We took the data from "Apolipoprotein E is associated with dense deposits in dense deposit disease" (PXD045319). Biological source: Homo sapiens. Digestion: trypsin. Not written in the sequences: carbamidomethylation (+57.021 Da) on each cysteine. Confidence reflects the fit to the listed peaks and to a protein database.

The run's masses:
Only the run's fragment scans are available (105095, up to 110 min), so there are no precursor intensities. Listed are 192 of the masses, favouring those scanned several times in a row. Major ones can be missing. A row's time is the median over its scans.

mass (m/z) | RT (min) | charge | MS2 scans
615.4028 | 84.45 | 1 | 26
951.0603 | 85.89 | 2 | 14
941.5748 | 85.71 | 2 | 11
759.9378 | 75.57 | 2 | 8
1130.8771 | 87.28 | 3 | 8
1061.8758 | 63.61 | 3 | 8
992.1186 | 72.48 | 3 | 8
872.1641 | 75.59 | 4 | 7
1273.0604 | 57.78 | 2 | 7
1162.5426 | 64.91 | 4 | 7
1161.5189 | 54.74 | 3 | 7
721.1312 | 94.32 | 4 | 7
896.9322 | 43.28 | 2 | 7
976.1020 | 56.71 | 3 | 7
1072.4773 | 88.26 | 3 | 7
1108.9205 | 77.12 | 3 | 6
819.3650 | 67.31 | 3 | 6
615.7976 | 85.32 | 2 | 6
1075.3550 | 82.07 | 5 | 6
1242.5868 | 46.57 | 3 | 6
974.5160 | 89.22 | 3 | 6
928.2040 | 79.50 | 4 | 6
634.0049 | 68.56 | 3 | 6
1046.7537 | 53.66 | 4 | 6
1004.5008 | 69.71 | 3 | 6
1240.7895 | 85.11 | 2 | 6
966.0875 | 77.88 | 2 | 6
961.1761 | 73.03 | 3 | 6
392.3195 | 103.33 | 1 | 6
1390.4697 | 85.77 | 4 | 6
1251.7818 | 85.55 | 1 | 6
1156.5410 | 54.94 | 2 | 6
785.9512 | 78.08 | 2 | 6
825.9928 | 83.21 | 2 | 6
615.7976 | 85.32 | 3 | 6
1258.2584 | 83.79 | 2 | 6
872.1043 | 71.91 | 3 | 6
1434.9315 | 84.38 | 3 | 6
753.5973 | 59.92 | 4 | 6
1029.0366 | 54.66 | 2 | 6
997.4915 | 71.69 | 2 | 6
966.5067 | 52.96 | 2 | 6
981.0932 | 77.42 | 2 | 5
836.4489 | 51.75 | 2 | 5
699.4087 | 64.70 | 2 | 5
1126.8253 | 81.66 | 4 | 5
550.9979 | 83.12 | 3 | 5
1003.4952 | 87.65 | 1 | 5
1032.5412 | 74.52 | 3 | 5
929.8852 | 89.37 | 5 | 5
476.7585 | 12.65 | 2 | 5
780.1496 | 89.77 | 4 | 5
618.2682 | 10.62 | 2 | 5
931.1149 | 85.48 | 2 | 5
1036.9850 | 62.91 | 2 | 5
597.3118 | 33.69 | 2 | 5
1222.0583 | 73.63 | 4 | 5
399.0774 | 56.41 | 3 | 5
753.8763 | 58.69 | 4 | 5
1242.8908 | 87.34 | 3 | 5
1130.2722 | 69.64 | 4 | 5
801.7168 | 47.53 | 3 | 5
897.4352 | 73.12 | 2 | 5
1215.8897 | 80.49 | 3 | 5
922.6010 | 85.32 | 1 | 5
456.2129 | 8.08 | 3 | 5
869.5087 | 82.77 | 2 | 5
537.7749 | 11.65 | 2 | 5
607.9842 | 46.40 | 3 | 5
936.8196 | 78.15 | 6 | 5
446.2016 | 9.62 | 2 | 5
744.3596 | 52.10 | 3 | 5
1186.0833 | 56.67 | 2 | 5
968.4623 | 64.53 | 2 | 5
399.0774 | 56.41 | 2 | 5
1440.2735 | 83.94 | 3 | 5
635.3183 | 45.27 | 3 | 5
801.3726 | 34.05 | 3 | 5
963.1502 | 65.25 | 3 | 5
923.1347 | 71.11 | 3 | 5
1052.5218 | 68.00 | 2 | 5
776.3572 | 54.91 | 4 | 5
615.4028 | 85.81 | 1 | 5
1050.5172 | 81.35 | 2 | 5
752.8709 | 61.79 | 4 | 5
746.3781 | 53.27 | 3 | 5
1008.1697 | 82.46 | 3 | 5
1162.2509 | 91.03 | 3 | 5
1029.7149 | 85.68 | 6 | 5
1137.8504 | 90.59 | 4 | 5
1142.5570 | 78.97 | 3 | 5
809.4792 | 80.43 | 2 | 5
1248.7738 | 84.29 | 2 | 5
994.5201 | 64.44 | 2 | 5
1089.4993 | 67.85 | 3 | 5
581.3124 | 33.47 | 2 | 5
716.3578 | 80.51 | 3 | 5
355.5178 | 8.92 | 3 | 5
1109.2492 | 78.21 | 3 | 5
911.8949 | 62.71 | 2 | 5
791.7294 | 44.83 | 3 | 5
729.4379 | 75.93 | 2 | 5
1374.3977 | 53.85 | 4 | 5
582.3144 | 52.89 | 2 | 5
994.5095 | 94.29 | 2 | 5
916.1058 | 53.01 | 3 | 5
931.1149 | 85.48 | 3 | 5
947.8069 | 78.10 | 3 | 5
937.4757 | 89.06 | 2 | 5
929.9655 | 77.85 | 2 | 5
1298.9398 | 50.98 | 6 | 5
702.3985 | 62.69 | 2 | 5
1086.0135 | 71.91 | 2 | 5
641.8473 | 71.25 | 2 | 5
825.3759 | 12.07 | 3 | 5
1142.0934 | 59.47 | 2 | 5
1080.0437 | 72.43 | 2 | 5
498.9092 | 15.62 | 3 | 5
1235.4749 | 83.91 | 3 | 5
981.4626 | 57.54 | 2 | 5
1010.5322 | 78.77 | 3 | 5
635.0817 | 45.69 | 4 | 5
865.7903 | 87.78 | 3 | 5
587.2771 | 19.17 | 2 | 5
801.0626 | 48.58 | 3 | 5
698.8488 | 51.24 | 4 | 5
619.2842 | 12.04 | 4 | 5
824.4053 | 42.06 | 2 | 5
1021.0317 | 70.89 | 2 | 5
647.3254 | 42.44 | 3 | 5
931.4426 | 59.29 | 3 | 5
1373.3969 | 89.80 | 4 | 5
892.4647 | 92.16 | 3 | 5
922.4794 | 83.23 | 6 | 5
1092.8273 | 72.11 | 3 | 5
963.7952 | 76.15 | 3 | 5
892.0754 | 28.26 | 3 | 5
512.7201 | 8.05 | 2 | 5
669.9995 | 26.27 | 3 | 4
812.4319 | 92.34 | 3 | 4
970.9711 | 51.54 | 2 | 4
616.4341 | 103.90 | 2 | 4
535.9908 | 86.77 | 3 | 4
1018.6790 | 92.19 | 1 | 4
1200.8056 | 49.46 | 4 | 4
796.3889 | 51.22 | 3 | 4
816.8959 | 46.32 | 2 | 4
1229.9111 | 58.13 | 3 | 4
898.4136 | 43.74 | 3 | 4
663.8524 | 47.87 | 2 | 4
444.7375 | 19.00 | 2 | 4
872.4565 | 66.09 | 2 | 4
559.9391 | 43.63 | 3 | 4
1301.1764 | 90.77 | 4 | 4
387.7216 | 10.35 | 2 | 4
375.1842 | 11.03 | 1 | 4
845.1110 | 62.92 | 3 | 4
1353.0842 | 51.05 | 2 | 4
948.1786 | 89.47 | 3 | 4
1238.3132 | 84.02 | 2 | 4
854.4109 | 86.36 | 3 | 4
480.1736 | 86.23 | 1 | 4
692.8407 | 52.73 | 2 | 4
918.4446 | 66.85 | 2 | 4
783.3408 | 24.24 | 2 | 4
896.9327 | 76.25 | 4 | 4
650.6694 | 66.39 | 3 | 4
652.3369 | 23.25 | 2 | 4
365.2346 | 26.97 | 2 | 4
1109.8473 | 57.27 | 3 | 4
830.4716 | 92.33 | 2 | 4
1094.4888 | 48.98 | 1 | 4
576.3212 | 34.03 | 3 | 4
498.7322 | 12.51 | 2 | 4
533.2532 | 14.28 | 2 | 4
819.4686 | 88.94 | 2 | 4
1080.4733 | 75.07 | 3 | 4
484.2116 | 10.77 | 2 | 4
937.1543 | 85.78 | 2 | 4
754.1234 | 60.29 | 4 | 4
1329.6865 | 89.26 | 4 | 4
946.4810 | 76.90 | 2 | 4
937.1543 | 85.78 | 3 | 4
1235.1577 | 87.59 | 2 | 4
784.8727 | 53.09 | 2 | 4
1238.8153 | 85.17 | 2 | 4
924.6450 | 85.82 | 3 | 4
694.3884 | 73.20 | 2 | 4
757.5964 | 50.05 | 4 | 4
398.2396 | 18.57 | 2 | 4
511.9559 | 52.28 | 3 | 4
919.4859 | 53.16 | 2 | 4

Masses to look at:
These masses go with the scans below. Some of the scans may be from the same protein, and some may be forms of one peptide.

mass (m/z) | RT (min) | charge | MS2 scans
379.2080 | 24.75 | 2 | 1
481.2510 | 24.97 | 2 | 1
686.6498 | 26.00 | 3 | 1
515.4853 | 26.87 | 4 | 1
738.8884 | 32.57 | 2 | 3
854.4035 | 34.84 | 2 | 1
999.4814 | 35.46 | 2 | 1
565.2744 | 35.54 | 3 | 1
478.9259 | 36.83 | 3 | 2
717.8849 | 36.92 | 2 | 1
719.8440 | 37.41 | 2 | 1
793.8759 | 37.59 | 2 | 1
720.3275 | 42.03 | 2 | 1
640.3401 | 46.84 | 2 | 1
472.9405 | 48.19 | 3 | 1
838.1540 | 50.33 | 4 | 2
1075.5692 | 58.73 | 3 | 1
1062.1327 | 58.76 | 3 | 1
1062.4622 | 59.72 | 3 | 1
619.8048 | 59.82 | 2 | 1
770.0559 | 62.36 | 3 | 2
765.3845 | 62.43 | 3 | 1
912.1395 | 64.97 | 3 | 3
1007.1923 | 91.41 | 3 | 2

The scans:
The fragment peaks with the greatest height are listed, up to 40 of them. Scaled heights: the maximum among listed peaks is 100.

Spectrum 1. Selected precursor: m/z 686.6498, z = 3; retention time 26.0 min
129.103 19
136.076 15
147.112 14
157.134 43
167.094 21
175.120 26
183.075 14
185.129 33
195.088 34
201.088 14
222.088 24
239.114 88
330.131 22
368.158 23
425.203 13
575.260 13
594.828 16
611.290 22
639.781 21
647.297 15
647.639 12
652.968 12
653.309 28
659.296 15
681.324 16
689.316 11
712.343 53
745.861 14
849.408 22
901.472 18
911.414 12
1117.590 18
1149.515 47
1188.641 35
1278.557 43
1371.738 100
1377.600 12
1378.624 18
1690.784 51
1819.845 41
Interpretation: THEAEIVEGENHTYCIR
Confidence: 99%
Assigned peaks:
y1 175.120
y4 611.290
y5 712.343
y6 849.408
y6^2 425.203
y9 1149.515
y9^2 575.260
y10 1278.557
y10^2 639.781
y11^2 689.316
y12^2 745.861
y14 1690.784
y15 1819.845
y16^3 652.968
b2 239.114
b3 368.158
b6 681.324
EA-H2O internal 183.075
EA internal 201.088
EAE internal 330.131
imm. Y 136.076
y16^3+i 653.309

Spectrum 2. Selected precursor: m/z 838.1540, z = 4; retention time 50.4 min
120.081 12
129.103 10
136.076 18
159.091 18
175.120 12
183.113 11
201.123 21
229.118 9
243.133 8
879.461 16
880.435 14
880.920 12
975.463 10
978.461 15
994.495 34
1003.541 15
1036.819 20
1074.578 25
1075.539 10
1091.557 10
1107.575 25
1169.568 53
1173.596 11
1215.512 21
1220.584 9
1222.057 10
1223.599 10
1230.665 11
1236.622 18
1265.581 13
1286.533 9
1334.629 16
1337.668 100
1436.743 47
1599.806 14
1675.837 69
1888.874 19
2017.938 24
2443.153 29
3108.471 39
Interpretation: GAIDAK[Formyl]VHSPSGALEECYVTEIDQDKYAVR
Confidence: 90%
Assigned peaks:
y1 175.120
y7 879.461
y8 994.495
y9 1107.575
y10 1236.622
y11 1337.668
y12 1436.743
y13 1599.806
y14^2 880.435
y15 1888.874
y16 2017.938
y21 2443.153
y21^2 1222.057
y22^2 1265.581
y27 3108.471
y27^3 1036.819
b11 1091.557
b22-H2O^2 1169.568
VT-H2O internal 183.113
VT internal 201.123
ID internal 229.118
LE internal 243.133
imm. Y 136.076

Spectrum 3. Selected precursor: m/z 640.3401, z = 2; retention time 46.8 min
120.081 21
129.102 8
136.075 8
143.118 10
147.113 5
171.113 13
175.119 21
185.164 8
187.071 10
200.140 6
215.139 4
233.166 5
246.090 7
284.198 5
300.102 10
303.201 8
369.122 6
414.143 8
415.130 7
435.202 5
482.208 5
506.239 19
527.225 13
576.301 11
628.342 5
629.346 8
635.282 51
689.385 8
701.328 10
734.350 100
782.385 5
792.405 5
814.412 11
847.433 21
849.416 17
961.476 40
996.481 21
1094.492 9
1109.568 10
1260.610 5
Interpretation: AVIFCLSADK[Formyl]K
Confidence: 90%
Assigned peaks:
y1 147.113
y2 303.201
y5 576.301
y6 689.385
y7 849.416
y8 996.481
y9 1109.568
b2 171.113
b3 284.198
y1-H2O 129.102
a2 143.118
imm. F 120.081

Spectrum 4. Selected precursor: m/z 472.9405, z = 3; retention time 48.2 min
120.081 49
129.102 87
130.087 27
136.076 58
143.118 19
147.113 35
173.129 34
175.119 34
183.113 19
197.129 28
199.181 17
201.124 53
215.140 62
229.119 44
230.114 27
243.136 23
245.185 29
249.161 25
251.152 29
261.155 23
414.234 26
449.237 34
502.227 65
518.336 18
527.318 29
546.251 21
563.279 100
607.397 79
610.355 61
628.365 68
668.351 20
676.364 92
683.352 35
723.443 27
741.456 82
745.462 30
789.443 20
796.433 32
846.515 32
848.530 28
Interpretation: KGDILTLLNSTNK
Confidence: 99%
Assigned peaks:
y1 147.113
y2 261.155
y4 449.237
y5 563.279
y6 676.364
y7 789.443
b4 414.234
b5 527.318
b6 628.365
b7 741.456
y1-H2O 129.102
y1-NH3 130.087
y5-NH3 546.251
b6-H2O 610.355
b7-H2O 723.443

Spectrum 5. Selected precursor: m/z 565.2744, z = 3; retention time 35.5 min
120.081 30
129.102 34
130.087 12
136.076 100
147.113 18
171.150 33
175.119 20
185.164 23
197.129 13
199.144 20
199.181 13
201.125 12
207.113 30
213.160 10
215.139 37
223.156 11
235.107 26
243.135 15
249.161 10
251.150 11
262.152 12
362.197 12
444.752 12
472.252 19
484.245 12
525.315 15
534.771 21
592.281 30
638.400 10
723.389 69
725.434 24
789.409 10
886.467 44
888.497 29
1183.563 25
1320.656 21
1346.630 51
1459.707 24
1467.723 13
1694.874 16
Interpretation: YALYDASFETK[Methyl]ESR
Confidence: 25%
Next best: YALYDASFE[Methyl]TKESR (confidence 5%); YALYDASFETKE[Methyl]SR (confidence 5%)
The site of the modification is ambiguous.
Assigned peaks (best match):
y1 175.119
y2 262.152
y9^2 534.771
y10 1183.563
y10^2 592.281
y11 1346.630
y12 1459.707
b2 235.107
a2 207.113
imm. F 120.081
imm. Y 136.076

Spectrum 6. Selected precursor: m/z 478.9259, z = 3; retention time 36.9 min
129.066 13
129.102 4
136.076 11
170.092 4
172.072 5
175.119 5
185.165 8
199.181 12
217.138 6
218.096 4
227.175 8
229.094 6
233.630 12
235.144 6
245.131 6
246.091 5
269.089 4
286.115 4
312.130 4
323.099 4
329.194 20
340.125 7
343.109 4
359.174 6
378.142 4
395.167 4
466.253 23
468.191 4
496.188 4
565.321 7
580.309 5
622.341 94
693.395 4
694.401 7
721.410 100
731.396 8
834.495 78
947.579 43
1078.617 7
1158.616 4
Interpretation: AGNNMLLVGVHGPR
Confidence: 99%
Assigned peaks:
y1 175.119
y3 329.194
y4 466.253
y4^2 233.630
y5 565.321
y6 622.341
y7 721.410
y8 834.495
y9 947.579
y10 1078.617
b2 129.066
b4-NH3 340.125
GN internal 172.072
LL-CO internal 199.181
ML-CO internal 217.138
NM-CO internal 218.096
LL internal 227.175
NN internal 229.094
ML internal 245.131
NM internal 246.091
GNN internal 286.115
NML internal 359.174

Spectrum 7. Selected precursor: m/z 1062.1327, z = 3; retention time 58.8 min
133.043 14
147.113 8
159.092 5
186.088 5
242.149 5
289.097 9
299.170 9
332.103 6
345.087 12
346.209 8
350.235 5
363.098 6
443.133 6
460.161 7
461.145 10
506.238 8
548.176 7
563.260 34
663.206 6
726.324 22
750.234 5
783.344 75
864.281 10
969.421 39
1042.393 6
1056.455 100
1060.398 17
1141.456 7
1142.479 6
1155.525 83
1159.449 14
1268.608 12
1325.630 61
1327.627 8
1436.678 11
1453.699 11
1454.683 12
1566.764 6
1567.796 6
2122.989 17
Interpretation: DSCQGDSGGPVVCNGQLQGIVSWGYGCAQK
Confidence: 99%
Assigned peaks:
y1 147.113
y3 346.209
y4 506.238
y5 563.260
y6 726.324
y7 783.344
y8 969.421
y9 1056.455
y10 1155.525
y11 1268.608
y12 1325.630
y13 1453.699
y14 1566.764
b3 363.098
b5 548.176
b6 663.206
b7 750.234
b9 864.281
b11 1060.398
b3-H2O 345.087
b11-H2O 1042.393
b12-H2O 1141.456
QG internal 186.088
QL internal 242.149
CQ internal 289.097
GQL internal 299.170
CNG internal 332.103
CNGQ internal 460.161
CQGD internal 461.145
imm. C(cam) 133.043
imm. W 159.092

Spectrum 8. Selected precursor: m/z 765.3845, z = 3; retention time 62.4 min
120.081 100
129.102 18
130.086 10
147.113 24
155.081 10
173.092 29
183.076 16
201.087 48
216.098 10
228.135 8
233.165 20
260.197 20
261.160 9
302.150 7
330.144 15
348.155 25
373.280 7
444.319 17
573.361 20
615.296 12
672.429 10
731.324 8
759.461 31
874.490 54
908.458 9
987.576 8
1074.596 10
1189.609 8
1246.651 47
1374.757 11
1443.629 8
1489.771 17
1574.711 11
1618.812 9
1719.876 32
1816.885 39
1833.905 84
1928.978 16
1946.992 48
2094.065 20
Interpretation: EAFLNTEDKGDSLDSVEALIK
Confidence: 99%
Assigned peaks:
y1 147.113
y2 260.197
y3 373.280
y4 444.319
y5 573.361
y6 672.429
y7 759.461
y8 874.490
y9 987.576
y10 1074.596
y12 1246.651
y13 1374.757
y14 1489.771
y15 1618.812
y16 1719.876
y17 1833.905
y18 1946.992
y19 2094.065
b2 201.087
b3 348.155
y1-H2O 129.102
y1-NH3 130.086
y17-NH3 1816.885
y17-H2O^2 908.458
y18-H2O 1928.978
b2-H2O 183.076
b3-H2O 330.144
a2 173.092
NT internal 216.098
LN internal 228.135
FL-CO internal 233.165
FL internal 261.160
imm. F 120.081

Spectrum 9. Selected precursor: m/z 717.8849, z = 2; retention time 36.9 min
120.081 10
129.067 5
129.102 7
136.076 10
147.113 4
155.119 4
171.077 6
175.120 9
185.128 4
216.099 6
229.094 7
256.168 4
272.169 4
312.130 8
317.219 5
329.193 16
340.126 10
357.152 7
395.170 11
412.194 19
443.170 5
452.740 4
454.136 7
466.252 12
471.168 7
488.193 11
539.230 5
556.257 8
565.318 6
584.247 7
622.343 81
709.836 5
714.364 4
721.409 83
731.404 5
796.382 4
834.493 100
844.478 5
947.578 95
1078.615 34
Same neutral mass as scan 6, in a different charge state and at about the same time. Recurring here: that scan's y3, y4, y5, y6, y7, y8, y9 and y10.
Interpretation: AGNNMLLVGVHGPR
Confidence: 99%
Assigned peaks:
y1 175.120
y2 272.169
y3 329.193
y4 466.252
y5 565.318
y6 622.343
y7 721.409
y8 834.493
y9 947.578
y10 1078.615
b2 129.067
b4 357.152
b5 488.193
b7 714.364
b4-NH3 340.126
b5-NH3 471.168
b6-NH3 584.247
NN internal 229.094

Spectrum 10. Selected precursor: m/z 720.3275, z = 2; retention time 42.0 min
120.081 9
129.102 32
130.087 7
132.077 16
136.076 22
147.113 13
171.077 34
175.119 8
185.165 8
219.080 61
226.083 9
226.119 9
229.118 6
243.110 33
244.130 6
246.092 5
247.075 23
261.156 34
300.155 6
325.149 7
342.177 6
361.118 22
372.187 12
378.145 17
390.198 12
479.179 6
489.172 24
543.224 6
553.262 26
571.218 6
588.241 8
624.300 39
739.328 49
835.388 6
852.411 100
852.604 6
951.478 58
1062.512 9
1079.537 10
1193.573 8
Interpretation: DMNQVLDAYENK
Confidence: 99%
Assigned peaks:
y1 147.113
y2 261.156
y3 390.198
y4 553.262
y5 624.300
y6 739.328
y7 852.411
y8 951.478
y9 1079.537
y10 1193.573
b2 247.075
b3 361.118
b4 489.172
b5 588.241
y1-H2O 129.102
y1-NH3 130.087
y2-NH3 244.130
y3-H2O 372.187
y7-NH3 835.388
y9-NH3 1062.512
b5-NH3 571.218
a2 219.080
LD internal 229.118
NQ internal 243.110
MN internal 246.092
LDA internal 300.155
NQV internal 342.177
DAYE internal 479.179
imm. Y 136.076

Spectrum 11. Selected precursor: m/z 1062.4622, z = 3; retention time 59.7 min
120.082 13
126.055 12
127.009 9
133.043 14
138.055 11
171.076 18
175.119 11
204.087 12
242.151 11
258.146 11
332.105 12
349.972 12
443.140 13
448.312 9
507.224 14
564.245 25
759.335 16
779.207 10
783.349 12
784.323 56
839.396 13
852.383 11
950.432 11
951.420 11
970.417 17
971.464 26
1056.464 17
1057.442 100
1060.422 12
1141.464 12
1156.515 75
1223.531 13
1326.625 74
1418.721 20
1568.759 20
Against scan 7, the neutral mass is about 0.99 Da heavier. Moved by the same mass: scan 7's y4 to 507.224, y5 to 564.245, y7 to 784.323, y8 to 970.417, y9 to 1057.442.
Interpretation: DSCQGDSGGPVVCNGQLQGIVSWGYGCAQ[Deamidated]K
Confidence: 60%
Assigned peaks:
y4 507.224
y5 564.245
y7 784.323
y8 970.417
y9 1057.442
y10 1156.515
y12 1326.625
y2-H2O 258.146
y15-H2O^2 839.396
b12-H2O 1141.464
prec-H2O^3 1056.464
QL internal 242.151
CNG internal 332.105
imm. C(cam) 133.043

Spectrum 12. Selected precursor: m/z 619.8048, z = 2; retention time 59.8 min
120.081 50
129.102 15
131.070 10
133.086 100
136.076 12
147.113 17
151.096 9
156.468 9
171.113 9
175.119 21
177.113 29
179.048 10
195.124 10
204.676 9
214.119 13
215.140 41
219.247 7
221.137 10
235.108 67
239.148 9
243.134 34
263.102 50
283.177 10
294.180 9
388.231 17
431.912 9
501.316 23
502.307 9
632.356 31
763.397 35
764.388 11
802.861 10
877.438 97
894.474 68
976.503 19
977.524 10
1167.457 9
Interpretation: DFVNMMLGK[Formyl]R
Confidence: 90%
Assigned peaks:
y1 175.119
y3 388.231
y4 501.316
y5 632.356
y6 763.397
y7 877.438
y8 976.503
b2 263.102
a2 235.108
LG internal 171.113
VN internal 214.119
imm. F 120.081

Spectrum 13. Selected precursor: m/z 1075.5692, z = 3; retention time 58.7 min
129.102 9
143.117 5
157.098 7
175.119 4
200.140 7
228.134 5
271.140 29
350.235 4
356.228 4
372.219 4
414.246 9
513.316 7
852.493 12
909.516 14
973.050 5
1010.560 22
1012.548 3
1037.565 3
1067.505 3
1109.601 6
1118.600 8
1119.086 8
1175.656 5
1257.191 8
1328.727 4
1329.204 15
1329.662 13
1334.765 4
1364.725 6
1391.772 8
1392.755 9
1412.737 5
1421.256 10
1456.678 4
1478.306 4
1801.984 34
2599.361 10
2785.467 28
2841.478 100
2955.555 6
Interpretation: GVNIGGAGSYIYEK[Methyl]PLAEGPQVTGPIEVPAAR
Confidence: 70%
Next best: GVNIGGAGSYIYE[Methyl]KPLAEGPQVTGPIEVPAAR (confidence 20%)
The site of the modification is ambiguous.
Assigned peaks (best match):
y1 175.119
y4 414.246
y5 513.316
y8 852.493
y9 909.516
y10 1010.560
y13 1334.765
y14 1391.772
y18 1801.984
y21^2 1118.600
y24 2599.361
y25^2 1328.727
y27^2 1392.755
y28 2841.478
y28^2 1421.256
b2 157.098
b3 271.140
y21-H2O^2 1109.601
y28-NH3^2 1412.737
a2 129.102
NI-CO internal 200.140
NI internal 228.134

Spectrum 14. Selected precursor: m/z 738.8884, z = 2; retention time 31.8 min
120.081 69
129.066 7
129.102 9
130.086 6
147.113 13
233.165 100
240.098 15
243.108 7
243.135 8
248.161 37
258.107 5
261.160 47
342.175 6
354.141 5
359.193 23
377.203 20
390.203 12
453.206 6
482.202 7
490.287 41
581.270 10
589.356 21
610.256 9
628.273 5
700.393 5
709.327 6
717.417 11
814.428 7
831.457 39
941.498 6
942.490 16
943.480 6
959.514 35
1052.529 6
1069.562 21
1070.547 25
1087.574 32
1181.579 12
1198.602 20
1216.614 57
Interpretation: FLEQQNQVLETK
Confidence: 99%
Assigned peaks:
y1 147.113
y2 248.161
y3 377.203
y4 490.287
y5 589.356
y6 717.417
y7 831.457
y8 959.514
y9 1087.574
y10 1216.614
b2 261.160
b3 390.203
y1-H2O 129.102
y1-NH3 130.086
y3-H2O 359.193
y6-NH3 700.393
y7-NH3 814.428
y8-H2O 941.498
y8-NH3 942.490
y9-H2O 1069.562
y9-NH3 1070.547
y10-H2O 1198.602
a2 233.165
EQ-H2O internal 240.098
QN internal 243.108
LE internal 243.135
EQ internal 258.107
NQV internal 342.175
imm. F 120.081

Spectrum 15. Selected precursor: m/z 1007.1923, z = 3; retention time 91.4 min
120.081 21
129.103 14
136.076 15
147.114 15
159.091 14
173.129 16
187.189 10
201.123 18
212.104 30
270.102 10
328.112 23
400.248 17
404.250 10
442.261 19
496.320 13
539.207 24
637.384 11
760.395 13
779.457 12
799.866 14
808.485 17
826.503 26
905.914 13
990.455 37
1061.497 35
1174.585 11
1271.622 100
Interpretation: TVLLSIQALLSAPNPDDPLAN[Deamidated]DVAEQWK
Confidence: 80%
Next best: TVLLSIQALLSAPNPDDPLANDVAEQ[Deamidated]WK (confidence 5%)
The site of the modification is ambiguous.
Assigned peaks (best match):
y1 147.114
y6 760.395
y8 990.455
y9 1061.497
y10 1174.585
y11 1271.622
y14^2 799.866
b2 201.123
b8 826.503
y1-H2O 129.103
b5-H2O 496.320
b8-H2O 808.485
a2 173.129
PN internal 212.104
PDD internal 328.112
PNPDD internal 539.207
imm. W 159.091

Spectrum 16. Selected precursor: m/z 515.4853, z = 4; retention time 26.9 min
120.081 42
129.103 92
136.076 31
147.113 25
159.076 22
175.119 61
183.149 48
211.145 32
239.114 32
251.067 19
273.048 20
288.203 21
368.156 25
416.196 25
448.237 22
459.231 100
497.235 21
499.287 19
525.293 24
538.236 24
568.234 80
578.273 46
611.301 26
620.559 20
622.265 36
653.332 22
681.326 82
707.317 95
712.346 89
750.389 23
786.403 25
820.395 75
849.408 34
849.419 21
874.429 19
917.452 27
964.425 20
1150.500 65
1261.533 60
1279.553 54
Against scan 1, this peptide measures about 0.98 Da heavier. Shared peaks include that scan's b2, b3, b6, y1, y4, y5 and y6. Moved by the same mass: scan 1's y9 to 1150.500, y10 to 1279.553.
Interpretation: THEAEIVEGEN[Deamidated]HTYCIR
Confidence: 98%
Assigned peaks:
y1 175.119
y2 288.203
y3 448.237
y4 611.301
y5 712.346
y6 849.408
y7 964.425
y9 1150.500
y10 1279.553
b2 239.114
b3 368.156
b5 568.234
b6 681.326
y6-H2O^2 416.196
y8-H2O^2 538.236
y10-H2O 1261.533
imm. Y 136.076

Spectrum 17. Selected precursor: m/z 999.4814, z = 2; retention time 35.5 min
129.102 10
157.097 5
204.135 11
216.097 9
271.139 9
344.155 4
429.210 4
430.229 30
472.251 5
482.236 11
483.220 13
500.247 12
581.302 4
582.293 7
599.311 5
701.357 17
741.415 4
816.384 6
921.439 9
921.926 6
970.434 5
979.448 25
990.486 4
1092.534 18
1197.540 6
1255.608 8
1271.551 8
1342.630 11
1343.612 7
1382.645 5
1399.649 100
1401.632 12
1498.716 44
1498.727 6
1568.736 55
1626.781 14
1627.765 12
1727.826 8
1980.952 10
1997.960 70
Interpretation: GVNTGAVGSYIYDRDPEGK
Confidence: 99%
Assigned peaks:
y2 204.135
y4 430.229
y6 701.357
y7 816.384
y8 979.448
y9 1092.534
y10 1255.608
y11 1342.630
y12 1399.649
y13 1498.716
y15 1626.781
y16 1727.826
y17^2 921.439
b2 157.097
b3 271.139
b5 429.210
b6 500.247
b7 599.311
b15 1568.736
b6-H2O 482.236
b6-NH3 483.220
b7-H2O 581.302
b7-NH3 582.293
a2 129.102
a6 472.251
prec-H2O^2 990.486
prec 1997.960
NT internal 216.097
NTGA internal 344.155

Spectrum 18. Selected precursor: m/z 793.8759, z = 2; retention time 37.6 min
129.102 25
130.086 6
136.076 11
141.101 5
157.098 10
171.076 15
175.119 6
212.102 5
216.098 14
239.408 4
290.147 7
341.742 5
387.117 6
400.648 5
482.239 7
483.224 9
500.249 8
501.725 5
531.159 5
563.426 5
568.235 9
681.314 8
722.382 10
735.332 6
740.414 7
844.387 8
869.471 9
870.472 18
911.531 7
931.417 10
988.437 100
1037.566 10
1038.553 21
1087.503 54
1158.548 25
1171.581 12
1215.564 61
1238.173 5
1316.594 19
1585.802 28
Relative to scan 17, the neutral mass is about 411.21 Da lighter. Recurring here: scan 17's b2 and b6. Shifted by that mass: that scan's y6 to 290.147 (y2 here), y8 to 568.235 (y4 here), y9 to 681.314 (y5 here), y10 to 844.387 (y6 here), y11 to 931.417 (y7 here).
Interpretation: GVNTGAVGSYIYDRD
Confidence: 99%
Assigned peaks:
y2 290.147
y4 568.235
y5 681.314
y6 844.387
y7 931.417
y8 988.437
y9 1087.503
y10 1158.548
y11 1215.564
y12 1316.594
b2 157.098
b6 500.249
b6-H2O 482.239
b6-NH3 483.224
a2 129.102
NT internal 216.098
imm. Y 136.076

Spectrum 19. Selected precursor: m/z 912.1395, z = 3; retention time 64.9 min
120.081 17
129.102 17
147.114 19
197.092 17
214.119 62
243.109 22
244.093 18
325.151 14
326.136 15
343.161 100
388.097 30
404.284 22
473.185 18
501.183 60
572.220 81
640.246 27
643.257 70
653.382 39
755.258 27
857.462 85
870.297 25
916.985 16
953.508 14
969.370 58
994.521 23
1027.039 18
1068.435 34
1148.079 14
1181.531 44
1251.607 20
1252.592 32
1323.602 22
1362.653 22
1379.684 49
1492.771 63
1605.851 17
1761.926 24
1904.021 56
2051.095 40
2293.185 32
Interpretation: VNEVNQFAAK[Formyl]LIQEQHPEEELIK
Confidence: 90%
Assigned peaks:
y1 147.114
y7 857.462
y8 994.521
y10 1251.607
y11 1379.684
y12 1492.771
y13 1605.851
y14 1761.926
y15^2 916.985
y16 1904.021
y17 2051.095
y19 2293.185
b2 214.119
b3 343.161
y1-H2O 129.102
y11-NH3 1362.653
b2-NH3 197.092
b3-H2O 325.151
b3-NH3 326.136
NQ internal 243.109
NE internal 244.093
imm. F 120.081

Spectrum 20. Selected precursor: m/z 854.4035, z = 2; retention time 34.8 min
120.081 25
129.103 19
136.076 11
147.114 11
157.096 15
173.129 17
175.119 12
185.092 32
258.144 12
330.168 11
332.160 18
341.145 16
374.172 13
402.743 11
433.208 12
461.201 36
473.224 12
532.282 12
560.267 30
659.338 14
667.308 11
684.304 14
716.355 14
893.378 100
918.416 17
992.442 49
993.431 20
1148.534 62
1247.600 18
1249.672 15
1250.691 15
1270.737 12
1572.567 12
Interpretation: SPFEVK[Formyl]VGTECGNQK
Confidence: 90%
Assigned peaks:
y1 147.114
y8 893.378
y9 992.442
y10 1148.534
y11 1247.600
b2 185.092
b3 332.160
b4 461.201
b5 560.267
b6 716.355
y1-H2O 129.103
y2-NH3 258.144
a2 157.096
a4 433.208
PFE internal 374.172
imm. F 120.081

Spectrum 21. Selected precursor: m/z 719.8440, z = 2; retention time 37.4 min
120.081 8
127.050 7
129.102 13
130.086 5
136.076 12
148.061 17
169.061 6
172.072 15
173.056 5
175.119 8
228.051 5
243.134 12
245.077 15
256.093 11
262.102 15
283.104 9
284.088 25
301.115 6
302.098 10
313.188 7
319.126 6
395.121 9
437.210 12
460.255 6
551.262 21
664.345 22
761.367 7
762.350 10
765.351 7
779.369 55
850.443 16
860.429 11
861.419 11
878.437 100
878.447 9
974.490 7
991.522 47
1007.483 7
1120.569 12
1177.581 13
Interpretation: LGEHNIDVLEGNE
Confidence: 99%
Assigned peaks:
y1 148.061
y2 262.102
y3 319.126
b4 437.210
b5 551.262
b6 664.345
b7 779.369
b8 878.437
b9 991.522
b10 1120.569
b11 1177.581
y2-NH3 245.077
y3-H2O 301.115
y3-NH3 302.098
b7-H2O 761.367
b7-NH3 762.350
b8-H2O 860.429
b8-NH3 861.419
b9-NH3 974.490
a8 850.443
GN internal 172.072
LE internal 243.134

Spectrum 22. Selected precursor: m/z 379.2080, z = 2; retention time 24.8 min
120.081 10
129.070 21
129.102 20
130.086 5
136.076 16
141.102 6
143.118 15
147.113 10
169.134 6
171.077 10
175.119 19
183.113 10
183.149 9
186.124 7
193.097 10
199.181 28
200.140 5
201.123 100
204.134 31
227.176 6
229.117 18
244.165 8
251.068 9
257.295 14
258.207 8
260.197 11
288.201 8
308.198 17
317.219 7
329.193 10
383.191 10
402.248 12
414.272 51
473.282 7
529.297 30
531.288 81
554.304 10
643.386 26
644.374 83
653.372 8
Interpretation: DLDPIGK
Confidence: 99%
Assigned peaks:
y1 147.113
y2 204.134
y3 317.219
y4 414.272
y5 529.297
b2 229.117
y1-H2O 129.102
y1-NH3 130.086
y2-H2O 186.124
a2 201.123
DPIG internal 383.191

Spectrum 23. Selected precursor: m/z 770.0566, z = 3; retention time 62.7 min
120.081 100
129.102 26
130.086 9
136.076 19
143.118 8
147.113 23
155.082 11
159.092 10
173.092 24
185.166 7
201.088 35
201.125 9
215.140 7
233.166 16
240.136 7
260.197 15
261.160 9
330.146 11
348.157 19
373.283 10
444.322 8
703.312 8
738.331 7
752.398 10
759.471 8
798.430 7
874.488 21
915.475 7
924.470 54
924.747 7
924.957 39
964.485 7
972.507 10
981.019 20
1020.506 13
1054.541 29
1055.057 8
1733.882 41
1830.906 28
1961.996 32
Interpretation: no peptide assigned

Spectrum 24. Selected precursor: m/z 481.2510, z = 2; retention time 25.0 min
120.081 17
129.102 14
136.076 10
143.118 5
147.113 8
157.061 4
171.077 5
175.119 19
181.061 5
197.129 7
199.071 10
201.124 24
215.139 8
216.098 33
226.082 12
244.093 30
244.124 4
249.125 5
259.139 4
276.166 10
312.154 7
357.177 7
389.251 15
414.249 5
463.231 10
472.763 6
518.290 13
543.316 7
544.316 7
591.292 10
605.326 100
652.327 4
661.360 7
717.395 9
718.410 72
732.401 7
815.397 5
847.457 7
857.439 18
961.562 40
Interpretation: NEISELTR
Confidence: 99%
Assigned peaks:
y1 175.119
y2 276.166
y3 389.251
y4 518.290
y5 605.326
y6 718.410
y7 847.457
b2 244.093
b3 357.177
y2-NH3 259.139
b2-H2O 226.082
a2 216.098
LT-H2O internal 197.129
IS internal 201.124
LT internal 215.139

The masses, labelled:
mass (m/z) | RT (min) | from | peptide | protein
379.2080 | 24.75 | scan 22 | DLDPIGK | PDCD6IP
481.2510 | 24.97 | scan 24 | NEISELTR | KRT71 (or a close relative), a contaminant
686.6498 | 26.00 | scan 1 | THEAEIVEGENHTYCIR | FLNA
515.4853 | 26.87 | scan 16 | THEAEIVEGEN[Deamidated]HTYCIR | FLNA
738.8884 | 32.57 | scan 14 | FLEQQNQVLETK | KRT71 (or a close relative), a contaminant
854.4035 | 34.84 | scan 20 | SPFEVK[Formyl]VGTECGNQK | FLNA
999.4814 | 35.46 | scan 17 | GVNTGAVGSYIYDRDPEGK | CRIP2
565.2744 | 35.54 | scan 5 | YALYDASFETK[Methyl]ESR (only a guess) | DSTN, if the peptide is right
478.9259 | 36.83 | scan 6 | AGNNMLLVGVHGPR | FLNA
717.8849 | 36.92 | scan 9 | AGNNMLLVGVHGPR | FLNA
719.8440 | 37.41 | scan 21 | LGEHNIDVLEGNE | Trypsin (P00761) of Sus scrofa, a contaminant
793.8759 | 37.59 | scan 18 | GVNTGAVGSYIYDRD | CRIP2
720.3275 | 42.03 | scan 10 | DMNQVLDAYENK | WARS1
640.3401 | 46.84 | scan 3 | AVIFCLSADK[Formyl]K | DSTN
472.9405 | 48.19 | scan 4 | KGDILTLLNSTNK | SPTAN1
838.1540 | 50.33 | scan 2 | GAIDAK[Formyl]VHSPSGALEECYVTEIDQDKYAVR | FLNA
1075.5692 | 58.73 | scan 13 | GVNIGGAGSYIYEK[Methyl]PLAEGPQVTGPIEVPAAR (site uncertain) | CRIP2
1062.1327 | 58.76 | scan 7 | DSCQGDSGGPVVCNGQLQGIVSWGYGCAQK | Trypsin (P00761) of Sus scrofa, a contaminant
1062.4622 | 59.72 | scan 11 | DSCQGDSGGPVVCNGQLQGIVSWGYGCAQ[Deamidated]K (uncertain) | Trypsin (P00761) of Sus scrofa, a contaminant, if the peptide is right
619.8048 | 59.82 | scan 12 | DFVNMMLGK[Formyl]R | AIF1L
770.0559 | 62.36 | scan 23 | unknown | -
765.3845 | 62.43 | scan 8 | EAFLNTEDKGDSLDSVEALIK | SPTAN1
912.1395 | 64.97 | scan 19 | VNEVNQFAAK[Formyl]LIQEQHPEEELIK | SPTAN1
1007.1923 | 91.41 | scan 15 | TVLLSIQALLSAPNPDDPLAN[Deamidated]DVAEQWK (site uncertain) | UBE2N

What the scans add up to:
- Scans 1, 2, 6, 9, 16 and 20: 4 peptides of Filamin-A (FLNA, P21333). These scans cover residues 564-578, 2185-2201, 2362-2391 and 2585-2598 of its 2647 residues.
- Scans 4, 8 and 19: 3 peptides of Spectrin alpha chain, non-erythrocytic 1 (SPTAN1, Q13813). These scans cover residues 205-227, 990-1002 and 1465-1485 of its 2472 residues.
- Scans 7 and 21: 2 peptides of Trypsin (P00761, Sus scrofa), a common contaminant. These scans cover residues 58-70 and 179-208 of its 231 residues. Scan 11 may belong here too.
- Scans 13, 17 and 18: 3 peptides of Cysteine-rich protein 2 (CRIP2, P52943). These scans cover residues 66-97 and 187-205 of its 208 residues.
- Scans 14 and 24: 2 peptides of Keratin, type II cytoskeletal 71 (KRT71, Q3SY84), a common contaminant. These scans cover residues 150-161 and 346-353 of its 523 residues. Each could also come from a close relative.